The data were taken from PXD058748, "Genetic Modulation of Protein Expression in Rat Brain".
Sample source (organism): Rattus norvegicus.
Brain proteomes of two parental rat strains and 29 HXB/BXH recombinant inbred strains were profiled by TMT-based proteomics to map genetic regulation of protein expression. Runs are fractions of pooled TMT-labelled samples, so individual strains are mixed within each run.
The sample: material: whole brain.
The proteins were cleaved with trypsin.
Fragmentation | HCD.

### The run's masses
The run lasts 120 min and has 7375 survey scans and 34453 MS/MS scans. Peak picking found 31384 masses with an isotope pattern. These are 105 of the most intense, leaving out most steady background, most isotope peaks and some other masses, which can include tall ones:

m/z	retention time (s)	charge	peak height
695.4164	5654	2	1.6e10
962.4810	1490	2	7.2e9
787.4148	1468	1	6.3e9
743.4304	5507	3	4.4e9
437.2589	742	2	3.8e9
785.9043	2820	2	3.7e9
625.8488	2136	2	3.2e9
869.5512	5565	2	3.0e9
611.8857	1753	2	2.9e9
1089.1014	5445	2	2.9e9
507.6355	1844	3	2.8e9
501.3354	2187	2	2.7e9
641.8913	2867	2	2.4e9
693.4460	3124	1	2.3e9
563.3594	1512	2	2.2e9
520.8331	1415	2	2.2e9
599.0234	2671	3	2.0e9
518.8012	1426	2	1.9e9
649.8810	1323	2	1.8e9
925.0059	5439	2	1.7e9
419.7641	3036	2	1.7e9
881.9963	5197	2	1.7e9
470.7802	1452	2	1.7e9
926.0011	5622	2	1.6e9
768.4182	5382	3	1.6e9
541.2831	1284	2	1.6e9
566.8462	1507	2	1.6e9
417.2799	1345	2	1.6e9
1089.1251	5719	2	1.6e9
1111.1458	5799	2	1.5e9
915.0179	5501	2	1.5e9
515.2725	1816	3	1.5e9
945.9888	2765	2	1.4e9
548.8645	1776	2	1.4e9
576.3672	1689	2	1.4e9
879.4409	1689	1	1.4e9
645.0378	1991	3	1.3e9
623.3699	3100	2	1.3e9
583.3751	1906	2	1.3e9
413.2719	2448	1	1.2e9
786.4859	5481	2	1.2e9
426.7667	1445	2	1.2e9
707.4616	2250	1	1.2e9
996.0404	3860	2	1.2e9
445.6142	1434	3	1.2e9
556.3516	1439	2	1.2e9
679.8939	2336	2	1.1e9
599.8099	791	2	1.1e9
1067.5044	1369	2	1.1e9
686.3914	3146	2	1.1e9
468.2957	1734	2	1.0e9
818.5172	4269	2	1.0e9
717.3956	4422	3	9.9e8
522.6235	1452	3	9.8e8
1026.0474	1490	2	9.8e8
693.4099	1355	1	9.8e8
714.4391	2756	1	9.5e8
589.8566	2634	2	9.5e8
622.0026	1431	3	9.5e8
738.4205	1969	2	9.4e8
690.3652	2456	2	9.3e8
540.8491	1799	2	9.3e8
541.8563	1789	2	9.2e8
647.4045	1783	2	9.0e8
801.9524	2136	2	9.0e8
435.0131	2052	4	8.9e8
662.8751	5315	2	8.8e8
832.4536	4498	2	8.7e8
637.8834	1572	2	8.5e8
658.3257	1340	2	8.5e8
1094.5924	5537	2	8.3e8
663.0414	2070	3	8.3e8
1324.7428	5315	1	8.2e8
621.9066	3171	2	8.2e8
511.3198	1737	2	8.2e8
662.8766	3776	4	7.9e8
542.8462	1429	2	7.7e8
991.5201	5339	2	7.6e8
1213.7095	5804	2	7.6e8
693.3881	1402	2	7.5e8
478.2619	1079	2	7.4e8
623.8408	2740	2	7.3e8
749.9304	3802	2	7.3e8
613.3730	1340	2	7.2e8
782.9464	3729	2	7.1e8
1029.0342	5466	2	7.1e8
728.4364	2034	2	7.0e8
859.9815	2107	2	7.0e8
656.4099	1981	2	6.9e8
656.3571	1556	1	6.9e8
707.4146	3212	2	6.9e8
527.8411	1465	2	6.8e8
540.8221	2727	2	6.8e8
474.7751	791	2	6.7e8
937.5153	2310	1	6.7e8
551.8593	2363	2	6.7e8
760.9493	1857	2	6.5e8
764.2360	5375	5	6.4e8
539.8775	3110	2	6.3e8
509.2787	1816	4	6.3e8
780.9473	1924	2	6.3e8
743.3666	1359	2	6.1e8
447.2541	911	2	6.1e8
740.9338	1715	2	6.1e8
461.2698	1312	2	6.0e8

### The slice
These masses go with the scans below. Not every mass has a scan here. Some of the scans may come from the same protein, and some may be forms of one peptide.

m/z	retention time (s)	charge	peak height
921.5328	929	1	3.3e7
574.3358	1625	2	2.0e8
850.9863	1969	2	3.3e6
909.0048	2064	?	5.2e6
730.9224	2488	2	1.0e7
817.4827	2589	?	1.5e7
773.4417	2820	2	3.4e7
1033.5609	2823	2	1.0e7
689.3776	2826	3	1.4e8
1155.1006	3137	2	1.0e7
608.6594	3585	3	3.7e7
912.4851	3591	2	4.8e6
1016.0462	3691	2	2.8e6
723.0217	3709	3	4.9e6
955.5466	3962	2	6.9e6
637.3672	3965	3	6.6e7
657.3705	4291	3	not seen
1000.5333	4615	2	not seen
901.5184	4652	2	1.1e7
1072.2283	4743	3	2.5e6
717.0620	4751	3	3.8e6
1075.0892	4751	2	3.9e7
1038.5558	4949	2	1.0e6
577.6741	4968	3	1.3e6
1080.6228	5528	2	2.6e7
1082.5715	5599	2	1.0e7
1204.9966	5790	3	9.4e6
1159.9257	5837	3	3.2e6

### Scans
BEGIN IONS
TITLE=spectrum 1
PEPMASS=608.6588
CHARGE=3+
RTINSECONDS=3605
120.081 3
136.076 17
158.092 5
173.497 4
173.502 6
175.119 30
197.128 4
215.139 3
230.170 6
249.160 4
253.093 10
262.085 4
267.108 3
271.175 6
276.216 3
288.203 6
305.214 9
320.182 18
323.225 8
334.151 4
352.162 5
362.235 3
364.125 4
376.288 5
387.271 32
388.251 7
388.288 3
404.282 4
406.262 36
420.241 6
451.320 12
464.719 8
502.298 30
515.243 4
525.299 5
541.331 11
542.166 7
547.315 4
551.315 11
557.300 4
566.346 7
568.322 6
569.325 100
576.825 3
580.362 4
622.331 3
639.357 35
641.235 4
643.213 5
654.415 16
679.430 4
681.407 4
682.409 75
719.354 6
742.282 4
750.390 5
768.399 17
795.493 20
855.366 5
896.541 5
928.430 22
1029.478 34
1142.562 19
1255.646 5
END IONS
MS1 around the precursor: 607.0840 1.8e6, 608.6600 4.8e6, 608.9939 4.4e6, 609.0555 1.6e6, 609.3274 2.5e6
Match: (tmtpro)-TYILTC(cam)EHDVLR, probability 99%
Protein: Neutral cholesterol ester hydrolase 1 (Nceh1, B2GV54)
Identified fragments: 569.325 is b2; 682.409 is b3; 406.262 is b1; 639.357 is y5; 1029.478 is y8; 387.271 is y3; 175.119 is y1; 502.298 is y4; 928.430 is y7; 795.493 is b4; 1142.562 is y9; 320.182 is y5++; 136.076 is immonium Y; 768.399 is y6; 654.415 is a3; 541.331 is a2; 551.315 is b2-H2O; 253.093 is internal HD; 305.214 is whole tag; 464.719 is y7++; 542.166 is internal C(cam)EHD; 271.175 is y2-NH3; 288.203 is y2; 719.354 is b9++; 158.092 is y1-NH3; 750.390 is y6-H2O; 896.541 is b5; 352.162 is internal HDV; 1255.646 is y10; 262.085 is internal TC(cam); 515.243 is y8++; 197.128 is internal LT-H2O; 215.139 is internal LT; 267.108 is internal EH; 622.331 is y5-NH3

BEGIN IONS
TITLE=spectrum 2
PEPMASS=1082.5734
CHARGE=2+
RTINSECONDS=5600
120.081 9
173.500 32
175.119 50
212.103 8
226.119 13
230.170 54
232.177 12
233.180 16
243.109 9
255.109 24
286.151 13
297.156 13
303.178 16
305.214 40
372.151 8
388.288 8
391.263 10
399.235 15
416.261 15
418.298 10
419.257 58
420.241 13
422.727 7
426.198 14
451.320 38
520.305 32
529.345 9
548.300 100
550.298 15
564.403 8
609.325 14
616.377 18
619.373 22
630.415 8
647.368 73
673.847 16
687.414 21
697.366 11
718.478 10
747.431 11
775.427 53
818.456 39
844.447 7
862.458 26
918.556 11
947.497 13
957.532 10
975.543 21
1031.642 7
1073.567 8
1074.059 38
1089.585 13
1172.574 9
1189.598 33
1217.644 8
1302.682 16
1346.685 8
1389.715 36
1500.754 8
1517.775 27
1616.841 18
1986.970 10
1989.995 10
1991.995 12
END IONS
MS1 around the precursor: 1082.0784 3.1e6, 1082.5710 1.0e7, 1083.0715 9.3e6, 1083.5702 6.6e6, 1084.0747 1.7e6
Match: (tmtpro)-NEVQSLNQEMASLLQR, probability 99%
Protein: Golgin subfamily A member 5 (Golga5, Q3ZU82)
Identified fragments: 548.300 is b2; 647.368 is b3; 419.257 is b1; 775.427 is b4; 175.119 is y1; 305.214 is whole tag; 818.456 is y7; 1074.059 is p-NH3++; 1389.715 is y12; 1189.598 is y10; 520.305 is a2; 1517.775 is y13; 862.458 is b5; 619.373 is a3; 687.414 is y6; 975.543 is b6; 616.377 is y5; 1616.841 is y14; 303.178 is y2; 1302.682 is y11; 416.261 is y3; 399.235 is y3-NH3; 286.151 is y2-NH3; 947.497 is y8; 1089.585 is b7; 747.431 is a4; 957.532 is b6-H2O; 391.263 is a1; 1172.574 is y10-NH3; 243.109 is internal NQ; 529.345 is y4; 1500.754 is y13-NH3; 1073.567 is p-H2O++; 1217.644 is b8; 1346.685 is b9; 372.151 is internal NQE; 844.447 is b5-H2O

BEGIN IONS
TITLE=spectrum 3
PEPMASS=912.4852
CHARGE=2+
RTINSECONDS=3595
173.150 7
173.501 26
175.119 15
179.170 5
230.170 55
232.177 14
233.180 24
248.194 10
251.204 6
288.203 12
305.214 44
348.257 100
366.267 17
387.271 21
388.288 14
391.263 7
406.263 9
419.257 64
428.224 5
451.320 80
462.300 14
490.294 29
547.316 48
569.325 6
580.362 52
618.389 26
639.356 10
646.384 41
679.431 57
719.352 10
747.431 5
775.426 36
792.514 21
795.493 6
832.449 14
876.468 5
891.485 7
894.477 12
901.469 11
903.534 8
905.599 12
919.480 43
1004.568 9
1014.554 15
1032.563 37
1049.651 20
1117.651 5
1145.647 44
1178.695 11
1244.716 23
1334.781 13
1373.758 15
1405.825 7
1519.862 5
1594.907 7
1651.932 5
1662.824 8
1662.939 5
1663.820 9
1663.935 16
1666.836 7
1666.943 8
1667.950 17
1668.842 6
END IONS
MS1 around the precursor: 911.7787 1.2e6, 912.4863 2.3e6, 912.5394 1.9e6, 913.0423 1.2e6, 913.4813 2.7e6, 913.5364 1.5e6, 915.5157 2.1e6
Same neutral mass as scan 1, in a different charge state and at about the same time. Recurring here: that scan's b1, b2, b4, b9++, y1, y2, y3 and y5.
Match: (tmtpro)-TYILTC(cam)EHDVLR, probability 90%
Protein: Neutral cholesterol ester hydrolase 1 (Nceh1, B2GV54)
Identified fragments: 305.214 is whole tag; 387.271 is y3; 175.119 is y1; 288.203 is y2; 719.352 is b9++; 639.356 is y5; 406.263 is b1; 569.325 is b2; 795.493 is b4
Probable co-eluting peptide: (tmtpro)-NAGVEGSLIVEK(tmtpro)/2 at m/z 912.54, with 451.320 is y1; 490.294 is b2; 547.316 is b3; 580.362 is y2; 646.384 is b4; 679.431 is y3; 775.426 is b5; 792.514 is y4; 832.449 is b6; 905.599 is y5; 919.480 is b7; 1032.563 is b8; 1049.651 is y7; 1145.647 is b9; 1178.695 is y8; 1244.716 is b10; 1334.781 is y10; 1373.758 is b11; 1405.825 is y11

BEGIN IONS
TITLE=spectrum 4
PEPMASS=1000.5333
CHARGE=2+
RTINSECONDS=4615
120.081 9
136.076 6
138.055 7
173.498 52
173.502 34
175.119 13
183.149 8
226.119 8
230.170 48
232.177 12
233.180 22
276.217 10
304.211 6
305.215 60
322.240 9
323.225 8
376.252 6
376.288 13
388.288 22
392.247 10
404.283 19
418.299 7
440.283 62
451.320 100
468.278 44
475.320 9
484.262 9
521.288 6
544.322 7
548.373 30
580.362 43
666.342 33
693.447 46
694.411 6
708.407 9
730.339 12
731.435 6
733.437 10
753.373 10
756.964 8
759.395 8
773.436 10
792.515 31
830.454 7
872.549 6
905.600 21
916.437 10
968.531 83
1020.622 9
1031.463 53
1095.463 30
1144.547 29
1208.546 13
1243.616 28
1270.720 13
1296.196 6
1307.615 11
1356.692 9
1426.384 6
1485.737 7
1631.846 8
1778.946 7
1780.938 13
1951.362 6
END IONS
Match: (tmtpro)-YM(ox)DSYDIVLEK(tmtpro), probability 99%
Protein: 7-methylguanosine phosphate-specific 5'-nucleotidase (Nt5c3b, Q6AYP7)
Identified fragments: 451.320 is y1; 968.531 is p-CH4SO++; 440.283 is a1; 305.215 is whole tag; 1031.463 is b6-CH4SO; 693.447 is y3; 468.278 is b1; 580.362 is y2; 666.342 is b3-CH4SO; 792.515 is y4; 1095.463 is b6; 1144.547 is b7-CH4SO; 1243.616 is b8-CH4SO; 905.600 is y5; 1208.546 is b7; 1270.720 is y8; 730.339 is b3; 1307.615 is b8; 753.373 is b4-CH4SO; 916.437 is b5-CH4SO; 1020.622 is y6; 1356.692 is b9-CH4SO; 1485.737 is b10-CH4SO; 136.076 is immonium Y

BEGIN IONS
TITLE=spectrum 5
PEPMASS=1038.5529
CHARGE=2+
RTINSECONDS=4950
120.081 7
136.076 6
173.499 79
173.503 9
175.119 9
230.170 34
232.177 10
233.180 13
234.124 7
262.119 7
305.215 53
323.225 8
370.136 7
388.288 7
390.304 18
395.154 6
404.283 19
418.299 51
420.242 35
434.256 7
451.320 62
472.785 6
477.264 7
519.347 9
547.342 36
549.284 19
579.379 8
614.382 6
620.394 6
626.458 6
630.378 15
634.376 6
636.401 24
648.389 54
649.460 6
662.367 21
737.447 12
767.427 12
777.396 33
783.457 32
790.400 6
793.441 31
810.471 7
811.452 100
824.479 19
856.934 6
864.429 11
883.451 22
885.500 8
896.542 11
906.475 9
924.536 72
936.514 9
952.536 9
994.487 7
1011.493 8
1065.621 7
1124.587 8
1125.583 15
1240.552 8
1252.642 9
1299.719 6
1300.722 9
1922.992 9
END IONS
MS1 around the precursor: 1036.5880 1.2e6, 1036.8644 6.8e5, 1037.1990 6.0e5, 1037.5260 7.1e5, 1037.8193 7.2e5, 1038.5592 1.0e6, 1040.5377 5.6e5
Match: (tmtpro)-DEIDSFLQSTGQK(tmtpro), probability 90%
Protein: 25-hydroxycholesterol 7-alpha-hydroxylase (Cyp7b1, Q63688)
Identified fragments: 451.320 is y1; 305.215 is whole tag; 420.242 is b1; 777.396 is b4; 636.401 is y3; 662.367 is b3; 824.479 is y5; 549.284 is b2; 737.447 is y4; 864.429 is b5; 1252.642 is b8; 1300.722 is y9 isotope; 952.536 is y6; 579.379 is y2; 1124.587 is b7; 1011.493 is b6; 120.081 is immonium F; 1065.621 is y7; 634.376 is a3; 1299.719 is y9

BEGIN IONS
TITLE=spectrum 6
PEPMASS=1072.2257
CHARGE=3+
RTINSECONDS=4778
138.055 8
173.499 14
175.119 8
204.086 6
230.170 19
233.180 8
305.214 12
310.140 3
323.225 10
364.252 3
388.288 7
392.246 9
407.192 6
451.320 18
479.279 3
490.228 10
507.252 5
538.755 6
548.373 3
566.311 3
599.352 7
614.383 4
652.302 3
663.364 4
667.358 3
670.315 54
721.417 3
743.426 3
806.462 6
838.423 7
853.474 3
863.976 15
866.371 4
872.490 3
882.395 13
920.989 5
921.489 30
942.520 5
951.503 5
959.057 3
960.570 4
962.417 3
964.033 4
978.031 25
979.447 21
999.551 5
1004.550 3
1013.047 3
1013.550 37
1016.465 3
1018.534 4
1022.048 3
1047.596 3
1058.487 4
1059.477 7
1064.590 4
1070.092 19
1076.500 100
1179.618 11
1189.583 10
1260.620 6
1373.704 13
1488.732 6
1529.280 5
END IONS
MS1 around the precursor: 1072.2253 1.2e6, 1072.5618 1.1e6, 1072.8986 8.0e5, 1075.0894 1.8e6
Match: (tmtpro)-SSSTGNLLDK(tmtpro)DDLALPPPDYGTSSR, probability 99%
Protein: BAR/IMD domain-containing adapter protein 2 (Baiap2, Q6GMN2)
Identified fragments: 1076.500 is y10; 670.315 is y6; 1013.550 is b14++; 921.489 is b12++; 978.031 is b13++; 979.447 is y9; 1070.092 is b15++; 863.976 is b11++; 1373.704 is y13; 882.395 is y8; 305.214 is whole tag; 1179.618 is b9; 490.228 is y9++; 1189.583 is y11; 392.246 is b1; 175.119 is y1; 838.423 is b6; 1059.477 is y10-NH3; 806.462 is b10++; 407.192 is internal PPPD; 1488.732 is y14; 1260.620 is y12; 538.755 is y10++; 951.503 is b7; 507.252 is y5; 1058.487 is y10-H2O; 1064.590 is b8; 663.364 is internal DK(tmtpro)D; 1018.534 is y16++; 310.140 is internal PPD; 479.279 is b2; 652.302 is y6-H2O; 364.252 is a1; 962.417 is y9-NH3; 566.311 is b3; 667.358 is b4; 1004.550 is b14-H2O++

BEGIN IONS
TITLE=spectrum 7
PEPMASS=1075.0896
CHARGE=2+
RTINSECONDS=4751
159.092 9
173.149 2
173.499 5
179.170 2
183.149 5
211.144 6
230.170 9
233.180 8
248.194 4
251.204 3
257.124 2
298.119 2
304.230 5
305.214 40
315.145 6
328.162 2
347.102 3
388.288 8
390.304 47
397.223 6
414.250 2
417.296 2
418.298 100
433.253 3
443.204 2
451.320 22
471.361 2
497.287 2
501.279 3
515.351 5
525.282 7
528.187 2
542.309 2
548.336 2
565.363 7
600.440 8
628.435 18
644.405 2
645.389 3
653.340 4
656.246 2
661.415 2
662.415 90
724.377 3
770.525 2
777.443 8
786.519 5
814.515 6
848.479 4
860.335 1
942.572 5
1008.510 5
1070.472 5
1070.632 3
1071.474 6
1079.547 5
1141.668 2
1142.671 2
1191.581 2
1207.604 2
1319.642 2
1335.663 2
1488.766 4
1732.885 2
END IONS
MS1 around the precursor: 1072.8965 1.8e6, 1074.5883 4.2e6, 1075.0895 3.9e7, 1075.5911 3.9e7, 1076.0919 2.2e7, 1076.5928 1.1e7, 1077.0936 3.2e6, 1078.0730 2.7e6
Match: (tmtpro)-LPLWQQAC(cam)ADPNK(tmtpro), probability 99%
Protein: BAR/IMD domain-containing adapter protein 2 (Baiap2, Q6GMN2)
Identified fragments: 418.298 is b1; 662.415 is y3; 390.304 is a1; 305.214 is whole tag; 451.320 is y1; 628.435 is b3; 159.092 is immonium W; 777.443 is y4; 600.440 is a3; 565.363 is y2; 525.282 is internal PLWQ; 211.144 is internal PL; 397.223 is internal PLW; 315.145 is internal WQ; 814.515 is b4; 515.351 is b2; 183.149 is internal PL-CO; 786.519 is a4; 1008.510 is y6; 1079.547 is y7; 942.572 is b5; 653.340 is internal PLWQQ; 848.479 is y5; 645.389 is y3-NH3; 347.102 is internal C(cam)AD; 1070.632 is b6; 724.377 is internal PLWQQA; 443.204 is internal WQQ; 644.405 is y3-H2O; 1142.671 is b7 isotope; 328.162 is internal QQA; 257.124 is internal QQ; 1207.604 is y8; 1335.663 is y9; 548.336 is y2-NH3; 1141.668 is b7

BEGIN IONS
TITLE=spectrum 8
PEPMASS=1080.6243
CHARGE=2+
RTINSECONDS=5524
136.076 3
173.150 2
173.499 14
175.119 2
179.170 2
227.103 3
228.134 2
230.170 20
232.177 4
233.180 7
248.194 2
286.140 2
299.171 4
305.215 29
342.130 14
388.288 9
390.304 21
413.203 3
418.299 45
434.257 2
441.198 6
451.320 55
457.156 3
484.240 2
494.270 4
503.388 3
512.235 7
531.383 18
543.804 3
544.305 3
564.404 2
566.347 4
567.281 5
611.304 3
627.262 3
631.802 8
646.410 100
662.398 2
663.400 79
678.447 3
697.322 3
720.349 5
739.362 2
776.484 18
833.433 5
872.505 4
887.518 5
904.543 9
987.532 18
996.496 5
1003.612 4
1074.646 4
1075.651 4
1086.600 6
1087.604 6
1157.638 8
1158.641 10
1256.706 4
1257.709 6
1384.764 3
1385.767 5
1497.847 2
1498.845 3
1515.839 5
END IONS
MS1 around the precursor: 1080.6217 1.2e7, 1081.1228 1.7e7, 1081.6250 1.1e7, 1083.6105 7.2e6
Match: (tmtpro)-LLDPEDVAVQLPDK(tmtpro), probability 99%
Protein: Utrophin (Utrn, G3V7L1)
Identified fragments: 646.410 is b3; 663.400 is y3; 451.320 is y1; 418.299 is b1; 305.215 is whole tag; 390.304 is a1; 776.484 is y4; 531.383 is b2; 987.532 is b6; 342.130 is internal DPE; 1158.641 is b8 isotope; 904.543 is y5; 1157.638 is b8; 512.235 is internal PEDVA; 1087.604 is b7 isotope; 1257.709 is b9 isotope; 441.198 is internal PEDV; 1086.600 is b7; 887.518 is y5-NH3; 1256.706 is b9; 299.171 is internal AVQ; 1003.612 is y6; 1075.651 is y7 isotope; 1074.646 is y7; 872.505 is b5; 566.347 is y2; 611.304 is internal PEDVAV; 1384.764 is b10; 1498.845 is b11 isotope; 457.156 is internal DPED; 503.388 is a2; 227.103 is internal PE; 1497.847 is b11; 228.134 is internal VQ; 286.140 is internal DVA

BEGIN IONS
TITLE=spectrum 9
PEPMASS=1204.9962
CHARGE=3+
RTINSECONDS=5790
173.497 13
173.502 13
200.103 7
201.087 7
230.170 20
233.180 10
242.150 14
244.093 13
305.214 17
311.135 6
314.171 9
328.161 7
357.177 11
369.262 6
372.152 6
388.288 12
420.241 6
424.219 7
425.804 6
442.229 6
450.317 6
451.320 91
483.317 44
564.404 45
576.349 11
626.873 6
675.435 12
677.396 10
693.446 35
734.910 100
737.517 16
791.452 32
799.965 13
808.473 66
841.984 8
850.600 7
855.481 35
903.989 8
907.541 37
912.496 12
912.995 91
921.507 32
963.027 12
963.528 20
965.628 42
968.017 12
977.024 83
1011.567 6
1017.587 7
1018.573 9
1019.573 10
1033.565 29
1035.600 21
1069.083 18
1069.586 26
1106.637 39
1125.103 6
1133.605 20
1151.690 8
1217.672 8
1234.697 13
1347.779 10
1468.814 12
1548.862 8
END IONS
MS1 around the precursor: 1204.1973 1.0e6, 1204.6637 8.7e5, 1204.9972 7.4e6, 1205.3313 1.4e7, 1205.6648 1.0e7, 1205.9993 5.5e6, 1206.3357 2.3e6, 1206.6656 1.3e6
Match: (tmtpro)-K(tmtpro)LDGETTDLQDQIAELQAQVDELK(tmtpro), probability 99%
Protein: Myosin-10 (Myh10, Q9JLT0)
Identified fragments: 734.910 is b8++; 912.995 is b11++; 451.320 is y1; 977.024 is b12++; 808.473 is y4; 564.404 is y2; 483.317 is b3++; 965.628 is b3; 1106.637 is y7; 907.541 is y5; 855.481 is b10++; 693.446 is y3; 791.452 is b9++; 1033.565 is b13++; 1069.586 is b14++ isotope; 1035.600 is y6; 1133.605 is b15++; 1069.083 is b14++; 305.214 is whole tag; 737.517 is b1; 242.150 is internal LQ; 244.093 is internal QD; 1234.697 is y8; 675.435 is y3-H2O; 1468.814 is b8; 968.017 is b12-H2O++; 576.349 is b5++; 357.177 is internal DLQ; 1347.779 is y9; 677.396 is b7++; 1019.573 is y6-NH3 isotope; 1018.573 is y6-NH3; 314.171 is internal IAE; 903.989 is b11-H2O++; 1151.690 is b5; 1217.672 is y8-NH3; 850.600 is b2; 200.103 is internal QA; 1017.587 is y6-H2O; 328.161 is internal QAQ; 201.087 is internal AE; 369.262 is b1++; 425.804 is b2++; 372.152 is internal QDQ; 1125.103 is b15-NH3++; 626.873 is b6++; 442.229 is internal QIAE

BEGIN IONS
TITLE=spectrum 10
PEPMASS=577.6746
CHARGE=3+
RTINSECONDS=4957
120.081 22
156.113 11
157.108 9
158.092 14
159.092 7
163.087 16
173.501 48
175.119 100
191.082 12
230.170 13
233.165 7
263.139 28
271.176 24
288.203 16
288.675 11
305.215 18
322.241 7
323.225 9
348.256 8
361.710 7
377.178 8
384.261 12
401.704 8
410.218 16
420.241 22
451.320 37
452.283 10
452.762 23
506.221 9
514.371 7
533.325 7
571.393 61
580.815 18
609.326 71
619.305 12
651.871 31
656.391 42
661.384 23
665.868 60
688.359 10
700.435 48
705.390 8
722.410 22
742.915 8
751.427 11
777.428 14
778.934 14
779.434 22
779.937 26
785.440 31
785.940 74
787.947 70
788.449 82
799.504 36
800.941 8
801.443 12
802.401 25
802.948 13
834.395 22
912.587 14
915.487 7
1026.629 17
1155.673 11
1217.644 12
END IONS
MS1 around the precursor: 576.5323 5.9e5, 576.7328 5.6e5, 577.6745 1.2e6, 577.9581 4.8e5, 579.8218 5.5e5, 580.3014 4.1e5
Match: (tmtpro)-DRENLVEGLLLR, probability 99%
Protein: TBC1 domain family, member 8 (Tbc1d8, F1LWZ7)
Identified fragments: 175.119 is y1; 609.326 is b8++; 571.393 is y5; 665.868 is b9++; 700.435 is y6; 656.391 is y11++; 799.504 is y7; 802.401 is b4-NH3; 271.176 is y2-NH3; 722.410 is b10++; 420.241 is b1; 580.815 is b7++; 305.215 is whole tag; 1026.629 is y9; 410.218 is b4++; 288.203 is y2; 158.092 is y1-NH3; 912.587 is y8; 384.261 is y3-NH3; 1217.644 is b8; 288.675 is b2++; 1155.673 is y10; 688.359 is b3-NH3; 157.108 is y1-H2O; 401.704 is b4-NH3++; 705.390 is b3; 915.487 is b5-NH3; 514.371 is y4

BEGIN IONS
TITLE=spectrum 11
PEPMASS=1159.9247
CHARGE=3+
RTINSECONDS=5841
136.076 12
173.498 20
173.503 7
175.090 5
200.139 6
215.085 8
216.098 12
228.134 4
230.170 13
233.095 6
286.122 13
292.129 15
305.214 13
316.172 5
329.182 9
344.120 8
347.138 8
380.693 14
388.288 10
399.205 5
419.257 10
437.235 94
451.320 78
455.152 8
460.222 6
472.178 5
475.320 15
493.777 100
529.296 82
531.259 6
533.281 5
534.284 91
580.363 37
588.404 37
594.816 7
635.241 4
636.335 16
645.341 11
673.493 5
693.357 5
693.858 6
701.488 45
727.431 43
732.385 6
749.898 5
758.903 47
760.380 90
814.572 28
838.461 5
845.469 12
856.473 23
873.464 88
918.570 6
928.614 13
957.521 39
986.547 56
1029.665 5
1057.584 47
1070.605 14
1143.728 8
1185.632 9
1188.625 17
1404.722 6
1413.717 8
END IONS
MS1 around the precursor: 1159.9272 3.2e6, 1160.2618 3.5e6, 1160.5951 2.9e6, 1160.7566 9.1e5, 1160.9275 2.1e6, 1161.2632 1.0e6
Match: (tmtpro)-NDPEILAMTNLVSAYQNNDITEFEK(tmtpro), probability 99%
Protein: COP9 signalosome complex subunit 2 (Cops2, P61203)
Identified fragments: 534.284 is b2; 760.380 is b4; 873.464 is b5; 451.320 is y1; 986.547 is b6; 1057.584 is b7; 727.431 is y3; 957.521 is y5; 580.363 is y2; 856.473 is y4; 1188.625 is b8; 292.129 is internal YQ; 1070.605 is y6; 305.214 is whole tag; 845.469 is a5; 216.098 is internal TN; 136.076 is immonium Y; 419.257 is b1; 1185.632 is y7; 329.182 is internal TNL; 1413.717 is y9; 347.138 is internal MTN; 344.120 is internal NND; 215.085 is internal MT-H2O; 200.139 is internal NL-CO; 460.222 is internal MTNL; 233.095 is internal MT; 732.385 is a4; 838.461 is y4-H2O; 472.178 is internal QNND; 228.134 is internal NL

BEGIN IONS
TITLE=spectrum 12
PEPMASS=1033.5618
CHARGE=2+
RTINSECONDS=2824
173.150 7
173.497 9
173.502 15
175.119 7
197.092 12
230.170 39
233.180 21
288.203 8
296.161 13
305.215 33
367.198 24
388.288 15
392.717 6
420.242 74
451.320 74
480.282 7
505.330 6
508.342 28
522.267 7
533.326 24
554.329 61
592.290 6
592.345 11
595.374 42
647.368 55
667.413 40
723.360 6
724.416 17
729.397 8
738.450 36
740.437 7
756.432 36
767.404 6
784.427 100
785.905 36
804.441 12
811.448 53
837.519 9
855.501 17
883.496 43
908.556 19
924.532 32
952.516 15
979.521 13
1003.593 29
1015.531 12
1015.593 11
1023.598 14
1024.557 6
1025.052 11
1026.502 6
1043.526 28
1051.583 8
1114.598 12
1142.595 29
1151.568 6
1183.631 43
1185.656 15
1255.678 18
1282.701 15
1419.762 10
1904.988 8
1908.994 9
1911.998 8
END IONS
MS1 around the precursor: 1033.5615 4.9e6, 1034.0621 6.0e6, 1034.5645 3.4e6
Match: (tmtpro)-DLNHVC(cam)VISESGK(tmtpro), probability 99%
Protein: Hypoxanthine-guanine phosphoribosyltransferase (Hprt1, P27605)
Identified fragments: 784.427 is b4; 451.320 is y1; 420.242 is b1; 647.368 is b3; 811.448 is y5; 883.496 is b5; 1183.631 is y8; 595.374 is y3; 756.432 is a4; 305.215 is whole tag; 924.532 is y6; 1142.595 is b7; 508.342 is y2; 1043.526 is b6; 533.326 is b2; 1255.678 is b8; 855.501 is a5; 724.416 is y4; 1282.701 is y9; 1023.598 is y7; 1114.598 is a7; 1015.531 is a6; 1025.052 is p-NH3++; 1419.762 is y10; 522.267 is b6++; 505.330 is a2; 1024.557 is p-H2O++; 1026.502 is b6-NH3; 767.404 is y11++

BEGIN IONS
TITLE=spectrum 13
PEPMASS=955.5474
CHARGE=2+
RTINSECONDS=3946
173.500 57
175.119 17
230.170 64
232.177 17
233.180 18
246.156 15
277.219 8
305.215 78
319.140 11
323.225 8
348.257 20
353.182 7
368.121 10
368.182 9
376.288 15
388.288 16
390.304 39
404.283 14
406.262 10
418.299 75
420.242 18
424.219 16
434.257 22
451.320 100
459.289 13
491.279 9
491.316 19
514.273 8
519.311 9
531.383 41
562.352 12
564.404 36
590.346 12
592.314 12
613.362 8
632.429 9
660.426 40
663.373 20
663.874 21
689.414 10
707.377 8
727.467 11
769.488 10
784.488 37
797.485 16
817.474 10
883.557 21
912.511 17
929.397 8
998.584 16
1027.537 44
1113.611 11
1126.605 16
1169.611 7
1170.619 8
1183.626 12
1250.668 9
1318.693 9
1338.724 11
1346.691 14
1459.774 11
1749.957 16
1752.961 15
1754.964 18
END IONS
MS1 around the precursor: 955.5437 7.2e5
Match: (tmtpro)-ILEHDDVGYLK(tmtpro), probability 99%
Protein: Ganglioside-induced differentiation-associated protein 1-like 1 (Gdap1l1, B4F774)
Identified fragments: 451.320 is y1; 305.215 is whole tag; 418.299 is b1; 1027.537 is b6; 531.383 is b2; 660.426 is b3; 390.304 is a1; 784.488 is y4; 564.404 is y2; 883.557 is y5; 912.511 is b5; 1126.605 is b7; 998.584 is y6; 797.485 is b4; 1346.691 is b9; 1183.626 is b8; 592.314 is b8++; 1113.611 is y7; 727.467 is y3; 1459.774 is b10; 769.488 is a4; 368.121 is internal HDD; 1250.668 is y8; 632.429 is a3; 491.279 is y6-NH3++; 1318.693 is a9; 514.273 is b6++

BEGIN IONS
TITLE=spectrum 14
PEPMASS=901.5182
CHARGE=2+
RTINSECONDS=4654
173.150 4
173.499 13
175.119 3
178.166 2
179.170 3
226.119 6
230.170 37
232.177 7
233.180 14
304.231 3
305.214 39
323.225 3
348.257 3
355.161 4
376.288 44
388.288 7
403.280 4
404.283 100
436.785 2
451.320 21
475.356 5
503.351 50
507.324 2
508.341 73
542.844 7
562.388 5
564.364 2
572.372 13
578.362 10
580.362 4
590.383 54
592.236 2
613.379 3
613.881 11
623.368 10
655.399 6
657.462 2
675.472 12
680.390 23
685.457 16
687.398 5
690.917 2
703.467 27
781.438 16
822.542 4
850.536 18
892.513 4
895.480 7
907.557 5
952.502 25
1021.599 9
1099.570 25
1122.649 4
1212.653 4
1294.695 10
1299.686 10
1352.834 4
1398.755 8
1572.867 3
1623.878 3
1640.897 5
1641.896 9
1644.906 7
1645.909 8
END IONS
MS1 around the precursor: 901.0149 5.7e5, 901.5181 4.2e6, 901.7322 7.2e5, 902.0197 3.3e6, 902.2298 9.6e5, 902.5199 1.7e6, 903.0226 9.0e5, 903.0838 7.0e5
Match: (tmtpro)-VVSIFGNTGDGK(tmtpro), probability 99%
Protein: Zinc finger FYVE domain-containing protein 1 (Zfyve1, D4A3T4)
Identified fragments: 404.283 is b1; 508.341 is y2; 590.383 is b3; 503.351 is b2; 376.288 is a1; 305.214 is whole tag; 703.467 is b4; 952.502 is y7; 1099.570 is y8; 680.390 is y4; 451.320 is y1; 850.536 is b5; 685.457 is b4-H2O; 781.438 is y5; 572.372 is b3-H2O; 675.472 is a4; 1299.686 is y10; 1294.695 is b10; 623.368 is y3; 1021.599 is b7; 1398.755 is y11; 895.480 is y6; 907.557 is b6; 562.388 is a3; 475.356 is a2; 1122.649 is b8; 822.542 is a5; 1212.653 is y9; 892.513 is p-H2O++

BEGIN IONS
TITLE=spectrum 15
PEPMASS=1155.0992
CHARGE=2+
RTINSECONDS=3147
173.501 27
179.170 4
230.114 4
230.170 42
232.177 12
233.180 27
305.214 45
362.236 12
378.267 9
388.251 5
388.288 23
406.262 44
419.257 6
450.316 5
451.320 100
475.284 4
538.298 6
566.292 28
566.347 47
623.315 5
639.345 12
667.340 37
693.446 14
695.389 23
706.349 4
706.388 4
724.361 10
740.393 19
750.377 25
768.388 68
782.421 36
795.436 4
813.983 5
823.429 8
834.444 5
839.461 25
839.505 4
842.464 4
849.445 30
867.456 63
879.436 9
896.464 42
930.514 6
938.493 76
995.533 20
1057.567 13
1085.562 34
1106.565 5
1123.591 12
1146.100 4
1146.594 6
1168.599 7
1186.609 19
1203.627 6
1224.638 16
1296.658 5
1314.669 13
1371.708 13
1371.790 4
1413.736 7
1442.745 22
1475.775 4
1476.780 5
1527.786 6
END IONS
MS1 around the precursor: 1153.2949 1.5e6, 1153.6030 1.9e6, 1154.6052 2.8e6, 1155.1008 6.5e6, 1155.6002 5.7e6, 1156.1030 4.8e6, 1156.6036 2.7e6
Match: (tmtpro)-TC(cam)TTVAFTQVNSEDK(tmtpro), probability 99%
Protein: 60S ribosomal protein L7a (AABR07003273.1, A0A0G2K6A5)
Identified fragments: 451.320 is y1; 938.493 is b6; 768.388 is b4; 867.456 is b5; 566.347 is y2; 305.214 is whole tag; 406.262 is b1; 896.464 is y5; 667.340 is b3; 782.421 is y4; 1085.562 is b7; 849.445 is b5-H2O; 566.292 is b2; 839.461 is a5; 750.377 is b4-H2O; 695.389 is y3; 1442.745 is y10; 995.533 is y6; 740.393 is a4; 1186.609 is b8; 1224.638 is y8; 1314.669 is b9; 1057.567 is a7; 1371.708 is y9; 1123.591 is y7; 639.345 is a3; 378.267 is a1; 879.436 is y5-NH3; 1413.736 is b10; 1168.599 is b8-H2O; 1146.594 is p-NH3++; 538.298 is a2; 1527.786 is b11; 1296.658 is b9-H2O; 1106.565 is y7-NH3; 230.114 is internal TQ; 1146.100 is p-H2O++

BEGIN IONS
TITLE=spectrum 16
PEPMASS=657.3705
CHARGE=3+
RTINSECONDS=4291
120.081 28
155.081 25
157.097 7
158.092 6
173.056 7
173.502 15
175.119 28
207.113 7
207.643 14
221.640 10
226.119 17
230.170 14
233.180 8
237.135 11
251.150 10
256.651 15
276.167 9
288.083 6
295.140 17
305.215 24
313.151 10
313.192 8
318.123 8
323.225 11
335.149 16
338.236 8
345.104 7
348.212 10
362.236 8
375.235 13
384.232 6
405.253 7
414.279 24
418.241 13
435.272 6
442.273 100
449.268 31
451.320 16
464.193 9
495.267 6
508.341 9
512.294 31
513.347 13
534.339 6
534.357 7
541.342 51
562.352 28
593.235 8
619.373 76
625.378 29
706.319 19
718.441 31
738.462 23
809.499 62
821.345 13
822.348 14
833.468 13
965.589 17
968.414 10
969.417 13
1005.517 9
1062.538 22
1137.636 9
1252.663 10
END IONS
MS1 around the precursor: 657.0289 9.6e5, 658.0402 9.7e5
Match: (tmtpro)-GSLGVDGDGVALLHVTR, probability 99%
Protein: Protein FAM234A (Fam234a, Q5M7W6)
Identified fragments: 619.373 is b4; 809.499 is y7; 449.268 is b2; 718.441 is b5; 512.294 is y4; 625.378 is y5; 562.352 is b3; 175.119 is y1; 305.215 is whole tag; 738.462 is y6; 1062.538 is b9; 965.589 is y9; 256.651 is y4++; 375.235 is y3; 833.468 is b6; 237.135 is internal HV; 251.150 is internal LH; 1252.663 is y12; 1137.636 is y11; 1005.517 is b8; 276.167 is y2; 313.192 is y5++; 362.236 is b1; 534.357 is a3; 405.253 is y7++; 173.056 is internal DG; 345.104 is internal DGDG; 157.097 is internal GV; 158.092 is y1-NH3; 495.267 is y4-NH3; 288.083 is internal DGD; 435.272 is internal ALLH
Probable co-eluting peptide: (tmtpro)-HVPGASFFDIEEC(cam)R/3 at m/z 656.66, with 335.149 is y2; 464.193 is y3; 541.342 is b2; 593.235 is y4; 706.319 is y5; 821.345 is y6; 968.414 is y7

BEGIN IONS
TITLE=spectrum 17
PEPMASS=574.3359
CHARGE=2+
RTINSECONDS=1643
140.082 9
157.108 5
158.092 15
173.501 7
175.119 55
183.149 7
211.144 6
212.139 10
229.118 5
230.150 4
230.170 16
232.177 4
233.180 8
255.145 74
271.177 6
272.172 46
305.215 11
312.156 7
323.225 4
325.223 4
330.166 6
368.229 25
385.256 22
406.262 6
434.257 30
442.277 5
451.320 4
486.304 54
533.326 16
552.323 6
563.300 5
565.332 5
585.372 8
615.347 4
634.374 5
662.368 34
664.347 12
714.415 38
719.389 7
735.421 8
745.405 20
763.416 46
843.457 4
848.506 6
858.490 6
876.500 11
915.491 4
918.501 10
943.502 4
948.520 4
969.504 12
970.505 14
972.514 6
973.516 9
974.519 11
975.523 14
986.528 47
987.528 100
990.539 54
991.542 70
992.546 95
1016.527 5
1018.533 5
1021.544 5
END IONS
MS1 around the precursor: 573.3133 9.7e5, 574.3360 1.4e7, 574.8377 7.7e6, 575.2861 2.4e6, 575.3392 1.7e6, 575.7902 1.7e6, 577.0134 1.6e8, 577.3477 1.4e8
Match: (tmtpro)-EVETLPR, probability 90%
Protein: Utrophin (Utrn, G3V7L1)
Identified fragments: 255.145 is y2-NH3; 175.119 is y1; 486.304 is y4; 272.172 is y2; 763.416 is b4; 714.415 is y6; 662.368 is b3; 434.257 is b1; 368.229 is y3-NH3; 385.256 is y3; 745.405 is b4-H2O; 533.326 is b2; 158.092 is y1-NH3; 305.215 is whole tag; 876.500 is b5; 735.421 is a4; 183.149 is internal LP-CO; 312.156 is internal VET-H2O; 858.490 is b5-H2O; 848.506 is a5; 211.144 is internal LP; 406.262 is a1; 330.166 is internal VET; 229.118 is internal VE; 565.332 is p-H2O++; 157.108 is y1-H2O; 634.374 is a3; 615.347 is y5

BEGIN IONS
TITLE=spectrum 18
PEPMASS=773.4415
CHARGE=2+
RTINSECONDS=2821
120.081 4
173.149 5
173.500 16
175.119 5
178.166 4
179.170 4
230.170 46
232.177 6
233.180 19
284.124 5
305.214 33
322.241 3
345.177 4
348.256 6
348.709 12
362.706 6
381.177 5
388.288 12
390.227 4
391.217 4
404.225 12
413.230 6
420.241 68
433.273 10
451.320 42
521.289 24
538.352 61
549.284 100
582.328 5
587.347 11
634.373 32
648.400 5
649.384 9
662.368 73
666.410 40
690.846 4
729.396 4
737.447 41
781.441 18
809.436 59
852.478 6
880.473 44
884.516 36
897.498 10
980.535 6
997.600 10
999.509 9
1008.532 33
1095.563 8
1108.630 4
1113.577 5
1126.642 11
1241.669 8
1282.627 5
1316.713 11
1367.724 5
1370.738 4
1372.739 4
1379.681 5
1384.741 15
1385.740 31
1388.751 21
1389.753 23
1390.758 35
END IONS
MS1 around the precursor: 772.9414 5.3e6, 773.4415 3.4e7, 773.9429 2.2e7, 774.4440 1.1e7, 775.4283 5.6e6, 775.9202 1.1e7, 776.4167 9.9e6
Match: (tmtpro)-DEIFAQSK(tmtpro), probability 99%
Protein: Myosin-10 (Myh10, Q9JLT0)
Identified fragments: 549.284 is b2; 662.368 is b3; 420.241 is b1; 538.352 is y2; 809.436 is b4; 880.473 is b5; 451.320 is y1; 737.447 is y4; 666.410 is y3; 884.516 is y5; 1008.532 is b6; 305.214 is whole tag; 634.373 is a3; 521.289 is a2; 781.441 is a4; 1126.642 is y7; 997.600 is y6; 649.384 is y3-NH3; 1095.563 is b7; 980.535 is a6; 852.478 is a5; 648.400 is y3-H2O; 120.081 is immonium F; 1108.630 is y7-H2O

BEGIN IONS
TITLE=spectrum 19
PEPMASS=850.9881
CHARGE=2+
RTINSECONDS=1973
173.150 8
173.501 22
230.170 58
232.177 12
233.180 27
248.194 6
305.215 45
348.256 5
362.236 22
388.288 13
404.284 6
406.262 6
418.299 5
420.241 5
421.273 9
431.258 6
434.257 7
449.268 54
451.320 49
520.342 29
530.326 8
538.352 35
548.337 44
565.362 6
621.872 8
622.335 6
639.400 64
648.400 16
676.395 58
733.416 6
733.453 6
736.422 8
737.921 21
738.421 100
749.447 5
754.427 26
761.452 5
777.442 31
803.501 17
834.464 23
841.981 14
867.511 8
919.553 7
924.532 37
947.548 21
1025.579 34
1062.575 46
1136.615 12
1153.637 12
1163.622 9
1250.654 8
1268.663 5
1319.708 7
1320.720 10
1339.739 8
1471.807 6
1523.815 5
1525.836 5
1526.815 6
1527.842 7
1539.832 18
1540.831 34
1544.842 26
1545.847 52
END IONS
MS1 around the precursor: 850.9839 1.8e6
Match: (tmtpro)-GSVQTGLDTSK(tmtpro), probability 99%
Protein: Perilipin 4 (Plin4, M0R7S5)
Identified fragments: 639.400 is y3; 676.395 is b4; 449.268 is b2; 451.320 is y1; 1062.575 is b8; 305.215 is whole tag; 548.337 is b3; 924.532 is y6; 538.352 is y2; 1025.579 is y7; 777.442 is b5; 520.342 is a3; 754.427 is y4; 834.464 is b6; 362.236 is b1; 947.548 is b7; 648.400 is a4; 841.981 is p-H2O++; 1153.637 is y8; 1136.615 is y8-NH3; 1163.622 is b9; 421.273 is a2; 1250.654 is b10; 1339.739 is y10; 530.326 is b3-H2O; 736.422 is y4-H2O; 867.511 is y5; 919.553 is a7; 434.257 is y5++; 431.258 is b2-H2O; 749.447 is a5

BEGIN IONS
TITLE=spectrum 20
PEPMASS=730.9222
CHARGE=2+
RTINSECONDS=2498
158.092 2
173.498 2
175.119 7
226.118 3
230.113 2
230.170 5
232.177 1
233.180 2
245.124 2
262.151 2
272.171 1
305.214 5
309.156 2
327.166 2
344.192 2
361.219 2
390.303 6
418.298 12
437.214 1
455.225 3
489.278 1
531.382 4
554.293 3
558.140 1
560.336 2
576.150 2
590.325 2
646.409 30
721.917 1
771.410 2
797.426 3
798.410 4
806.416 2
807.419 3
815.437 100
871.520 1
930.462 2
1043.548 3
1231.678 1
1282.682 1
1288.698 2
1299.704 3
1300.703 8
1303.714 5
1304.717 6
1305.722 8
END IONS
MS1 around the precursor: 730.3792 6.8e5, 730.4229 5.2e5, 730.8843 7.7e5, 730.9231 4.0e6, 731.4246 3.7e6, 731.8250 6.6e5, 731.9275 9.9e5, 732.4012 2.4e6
Match: (tmtpro)-LIDPQTQVSR, probability 99%
Protein: DCC-interacting protein 13-beta (Appl2, B4F779)
Identified fragments: 815.437 is y7; 646.409 is b3; 418.298 is b1; 175.119 is y1; 390.303 is a1; 305.214 is whole tag; 798.410 is y7-NH3; 531.382 is b2; 797.426 is y7-H2O; 226.118 is internal PQ; 554.293 is internal PQTQV; 1043.548 is y9; 455.225 is internal PQTQ; 230.113 is internal QT; 327.166 is internal PQT; 344.192 is y3-NH3; 245.124 is y2-NH3; 361.219 is y3; 930.462 is y8; 262.151 is y2; 309.156 is internal PQT-H2O; 158.092 is y1-NH3; 590.325 is y5; 871.520 is b5; 721.917 is p-H2O++; 489.278 is y4

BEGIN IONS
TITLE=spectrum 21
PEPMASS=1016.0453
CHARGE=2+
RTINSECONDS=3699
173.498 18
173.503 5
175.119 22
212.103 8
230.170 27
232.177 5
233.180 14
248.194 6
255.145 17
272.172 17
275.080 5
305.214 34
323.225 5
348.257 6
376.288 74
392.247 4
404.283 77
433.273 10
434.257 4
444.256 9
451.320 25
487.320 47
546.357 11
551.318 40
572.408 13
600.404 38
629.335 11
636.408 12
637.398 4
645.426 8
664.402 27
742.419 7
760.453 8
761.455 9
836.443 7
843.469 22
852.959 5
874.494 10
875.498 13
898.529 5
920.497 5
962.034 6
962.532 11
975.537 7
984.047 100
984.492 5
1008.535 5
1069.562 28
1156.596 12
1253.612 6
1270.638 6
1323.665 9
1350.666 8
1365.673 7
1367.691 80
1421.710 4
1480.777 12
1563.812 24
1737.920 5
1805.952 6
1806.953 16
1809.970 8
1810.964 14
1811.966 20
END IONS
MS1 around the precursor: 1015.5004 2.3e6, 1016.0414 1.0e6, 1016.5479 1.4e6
Match: (tmtpro)-VM(ox)LPNSPETLGQATPR, probability 99%
Protein: Elongation factor 1-delta (Eef1d, A0A8I6GJH3)
Identified fragments: 984.047 is p-CH4SO++; 1367.691 is y13; 404.283 is b1; 376.288 is a1; 487.320 is b2-CH4SO; 551.318 is b2; 600.404 is b3-CH4SO; 305.214 is whole tag; 1069.562 is y10; 664.402 is b3; 1563.812 is y15-CH4SO; 843.469 is y8; 175.119 is y1; 272.172 is y2; 255.145 is y2-NH3; 875.498 is b5; 1156.596 is y11; 1480.777 is y14; 636.408 is a3; 962.532 is b6; 629.335 is y6; 761.455 is b4; 444.256 is y4; 1350.666 is y13-NH3; 212.103 is internal PN; 742.419 is y7; 1253.612 is y12-NH3; 1270.638 is y12; 898.529 is b6-CH4SO

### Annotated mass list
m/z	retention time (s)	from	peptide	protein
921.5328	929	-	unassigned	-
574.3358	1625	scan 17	(tmtpro)-EVETLPR	Utrn
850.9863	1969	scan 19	(tmtpro)-GSVQTGLDTSK(tmtpro)	Plin4
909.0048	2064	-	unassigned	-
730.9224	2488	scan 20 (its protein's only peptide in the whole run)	(tmtpro)-LIDPQTQVSR	Appl2 (rests on one peptide)
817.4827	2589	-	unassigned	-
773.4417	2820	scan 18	(tmtpro)-DEIFAQSK(tmtpro)	Myh10
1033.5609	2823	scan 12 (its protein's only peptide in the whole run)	(tmtpro)-DLNHVC(cam)VISESGK(tmtpro)	Hprt1 (rests on one peptide)
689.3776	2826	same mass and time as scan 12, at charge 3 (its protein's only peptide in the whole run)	(tmtpro)-DLNHVC(cam)VISESGK(tmtpro)	Hprt1 (rests on one peptide)
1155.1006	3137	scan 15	(tmtpro)-TC(cam)TTVAFTQVNSEDK(tmtpro)	60S ribosomal protein L7a (A0A0G2K6A5)
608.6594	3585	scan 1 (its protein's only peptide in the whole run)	(tmtpro)-TYILTC(cam)EHDVLR	Nceh1 (rests on one peptide)
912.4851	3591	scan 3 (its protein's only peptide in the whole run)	(tmtpro)-TYILTC(cam)EHDVLR	Nceh1 (rests on one peptide)
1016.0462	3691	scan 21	(tmtpro)-VM(ox)LPNSPETLGQATPR	Eef1d
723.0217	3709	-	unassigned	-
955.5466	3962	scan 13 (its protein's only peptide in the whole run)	(tmtpro)-ILEHDDVGYLK(tmtpro)	Gdap1l1 (rests on one peptide)
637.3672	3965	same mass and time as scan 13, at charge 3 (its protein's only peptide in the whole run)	(tmtpro)-ILEHDDVGYLK(tmtpro)	Gdap1l1 (rests on one peptide)
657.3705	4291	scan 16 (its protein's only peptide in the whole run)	(tmtpro)-GSLGVDGDGVALLHVTR	Fam234a (rests on one peptide)
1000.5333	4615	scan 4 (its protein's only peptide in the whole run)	(tmtpro)-YM(ox)DSYDIVLEK(tmtpro)	Nt5c3b (rests on one peptide)
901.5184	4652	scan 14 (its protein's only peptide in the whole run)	(tmtpro)-VVSIFGNTGDGK(tmtpro)	Zfyve1 (rests on one peptide)
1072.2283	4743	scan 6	(tmtpro)-SSSTGNLLDK(tmtpro)DDLALPPPDYGTSSR	Baiap2
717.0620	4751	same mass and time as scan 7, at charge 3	(tmtpro)-LPLWQQAC(cam)ADPNK(tmtpro)	Baiap2
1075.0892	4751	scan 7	(tmtpro)-LPLWQQAC(cam)ADPNK(tmtpro)	Baiap2
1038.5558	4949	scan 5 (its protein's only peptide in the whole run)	(tmtpro)-DEIDSFLQSTGQK(tmtpro)	Cyp7b1 (rests on one peptide)
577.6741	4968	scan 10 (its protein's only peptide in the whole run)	(tmtpro)-DRENLVEGLLLR	Tbc1d8 (rests on one peptide)
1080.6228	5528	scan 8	(tmtpro)-LLDPEDVAVQLPDK(tmtpro)	Utrn
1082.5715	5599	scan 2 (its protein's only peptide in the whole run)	(tmtpro)-NEVQSLNQEMASLLQR	Golga5 (rests on one peptide)
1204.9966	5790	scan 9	(tmtpro)-K(tmtpro)LDGETTDLQDQIAELQAQVDELK(tmtpro)	Myh10
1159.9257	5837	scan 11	(tmtpro)-NDPEILAMTNLVSAYQNNDITEFEK(tmtpro)	Cops2

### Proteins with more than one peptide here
- Scans 6 and 7: 2 peptides of BAR/IMD domain-containing adapter protein 2 (Baiap2, Q6GMN2). These scans cover residues 223-235 and 453-477 of its 535 residues.
- Scans 8 and 17: 2 peptides of Utrophin (Utrn, G3V7L1). These scans cover residues 227-240 and 265-271 of its 3419 residues.
- Scans 9 and 18: 2 peptides of Myosin-10 (Myh10, Q9JLT0). These scans cover residues 1059-1082 and 1669-1676 of its 1976 residues.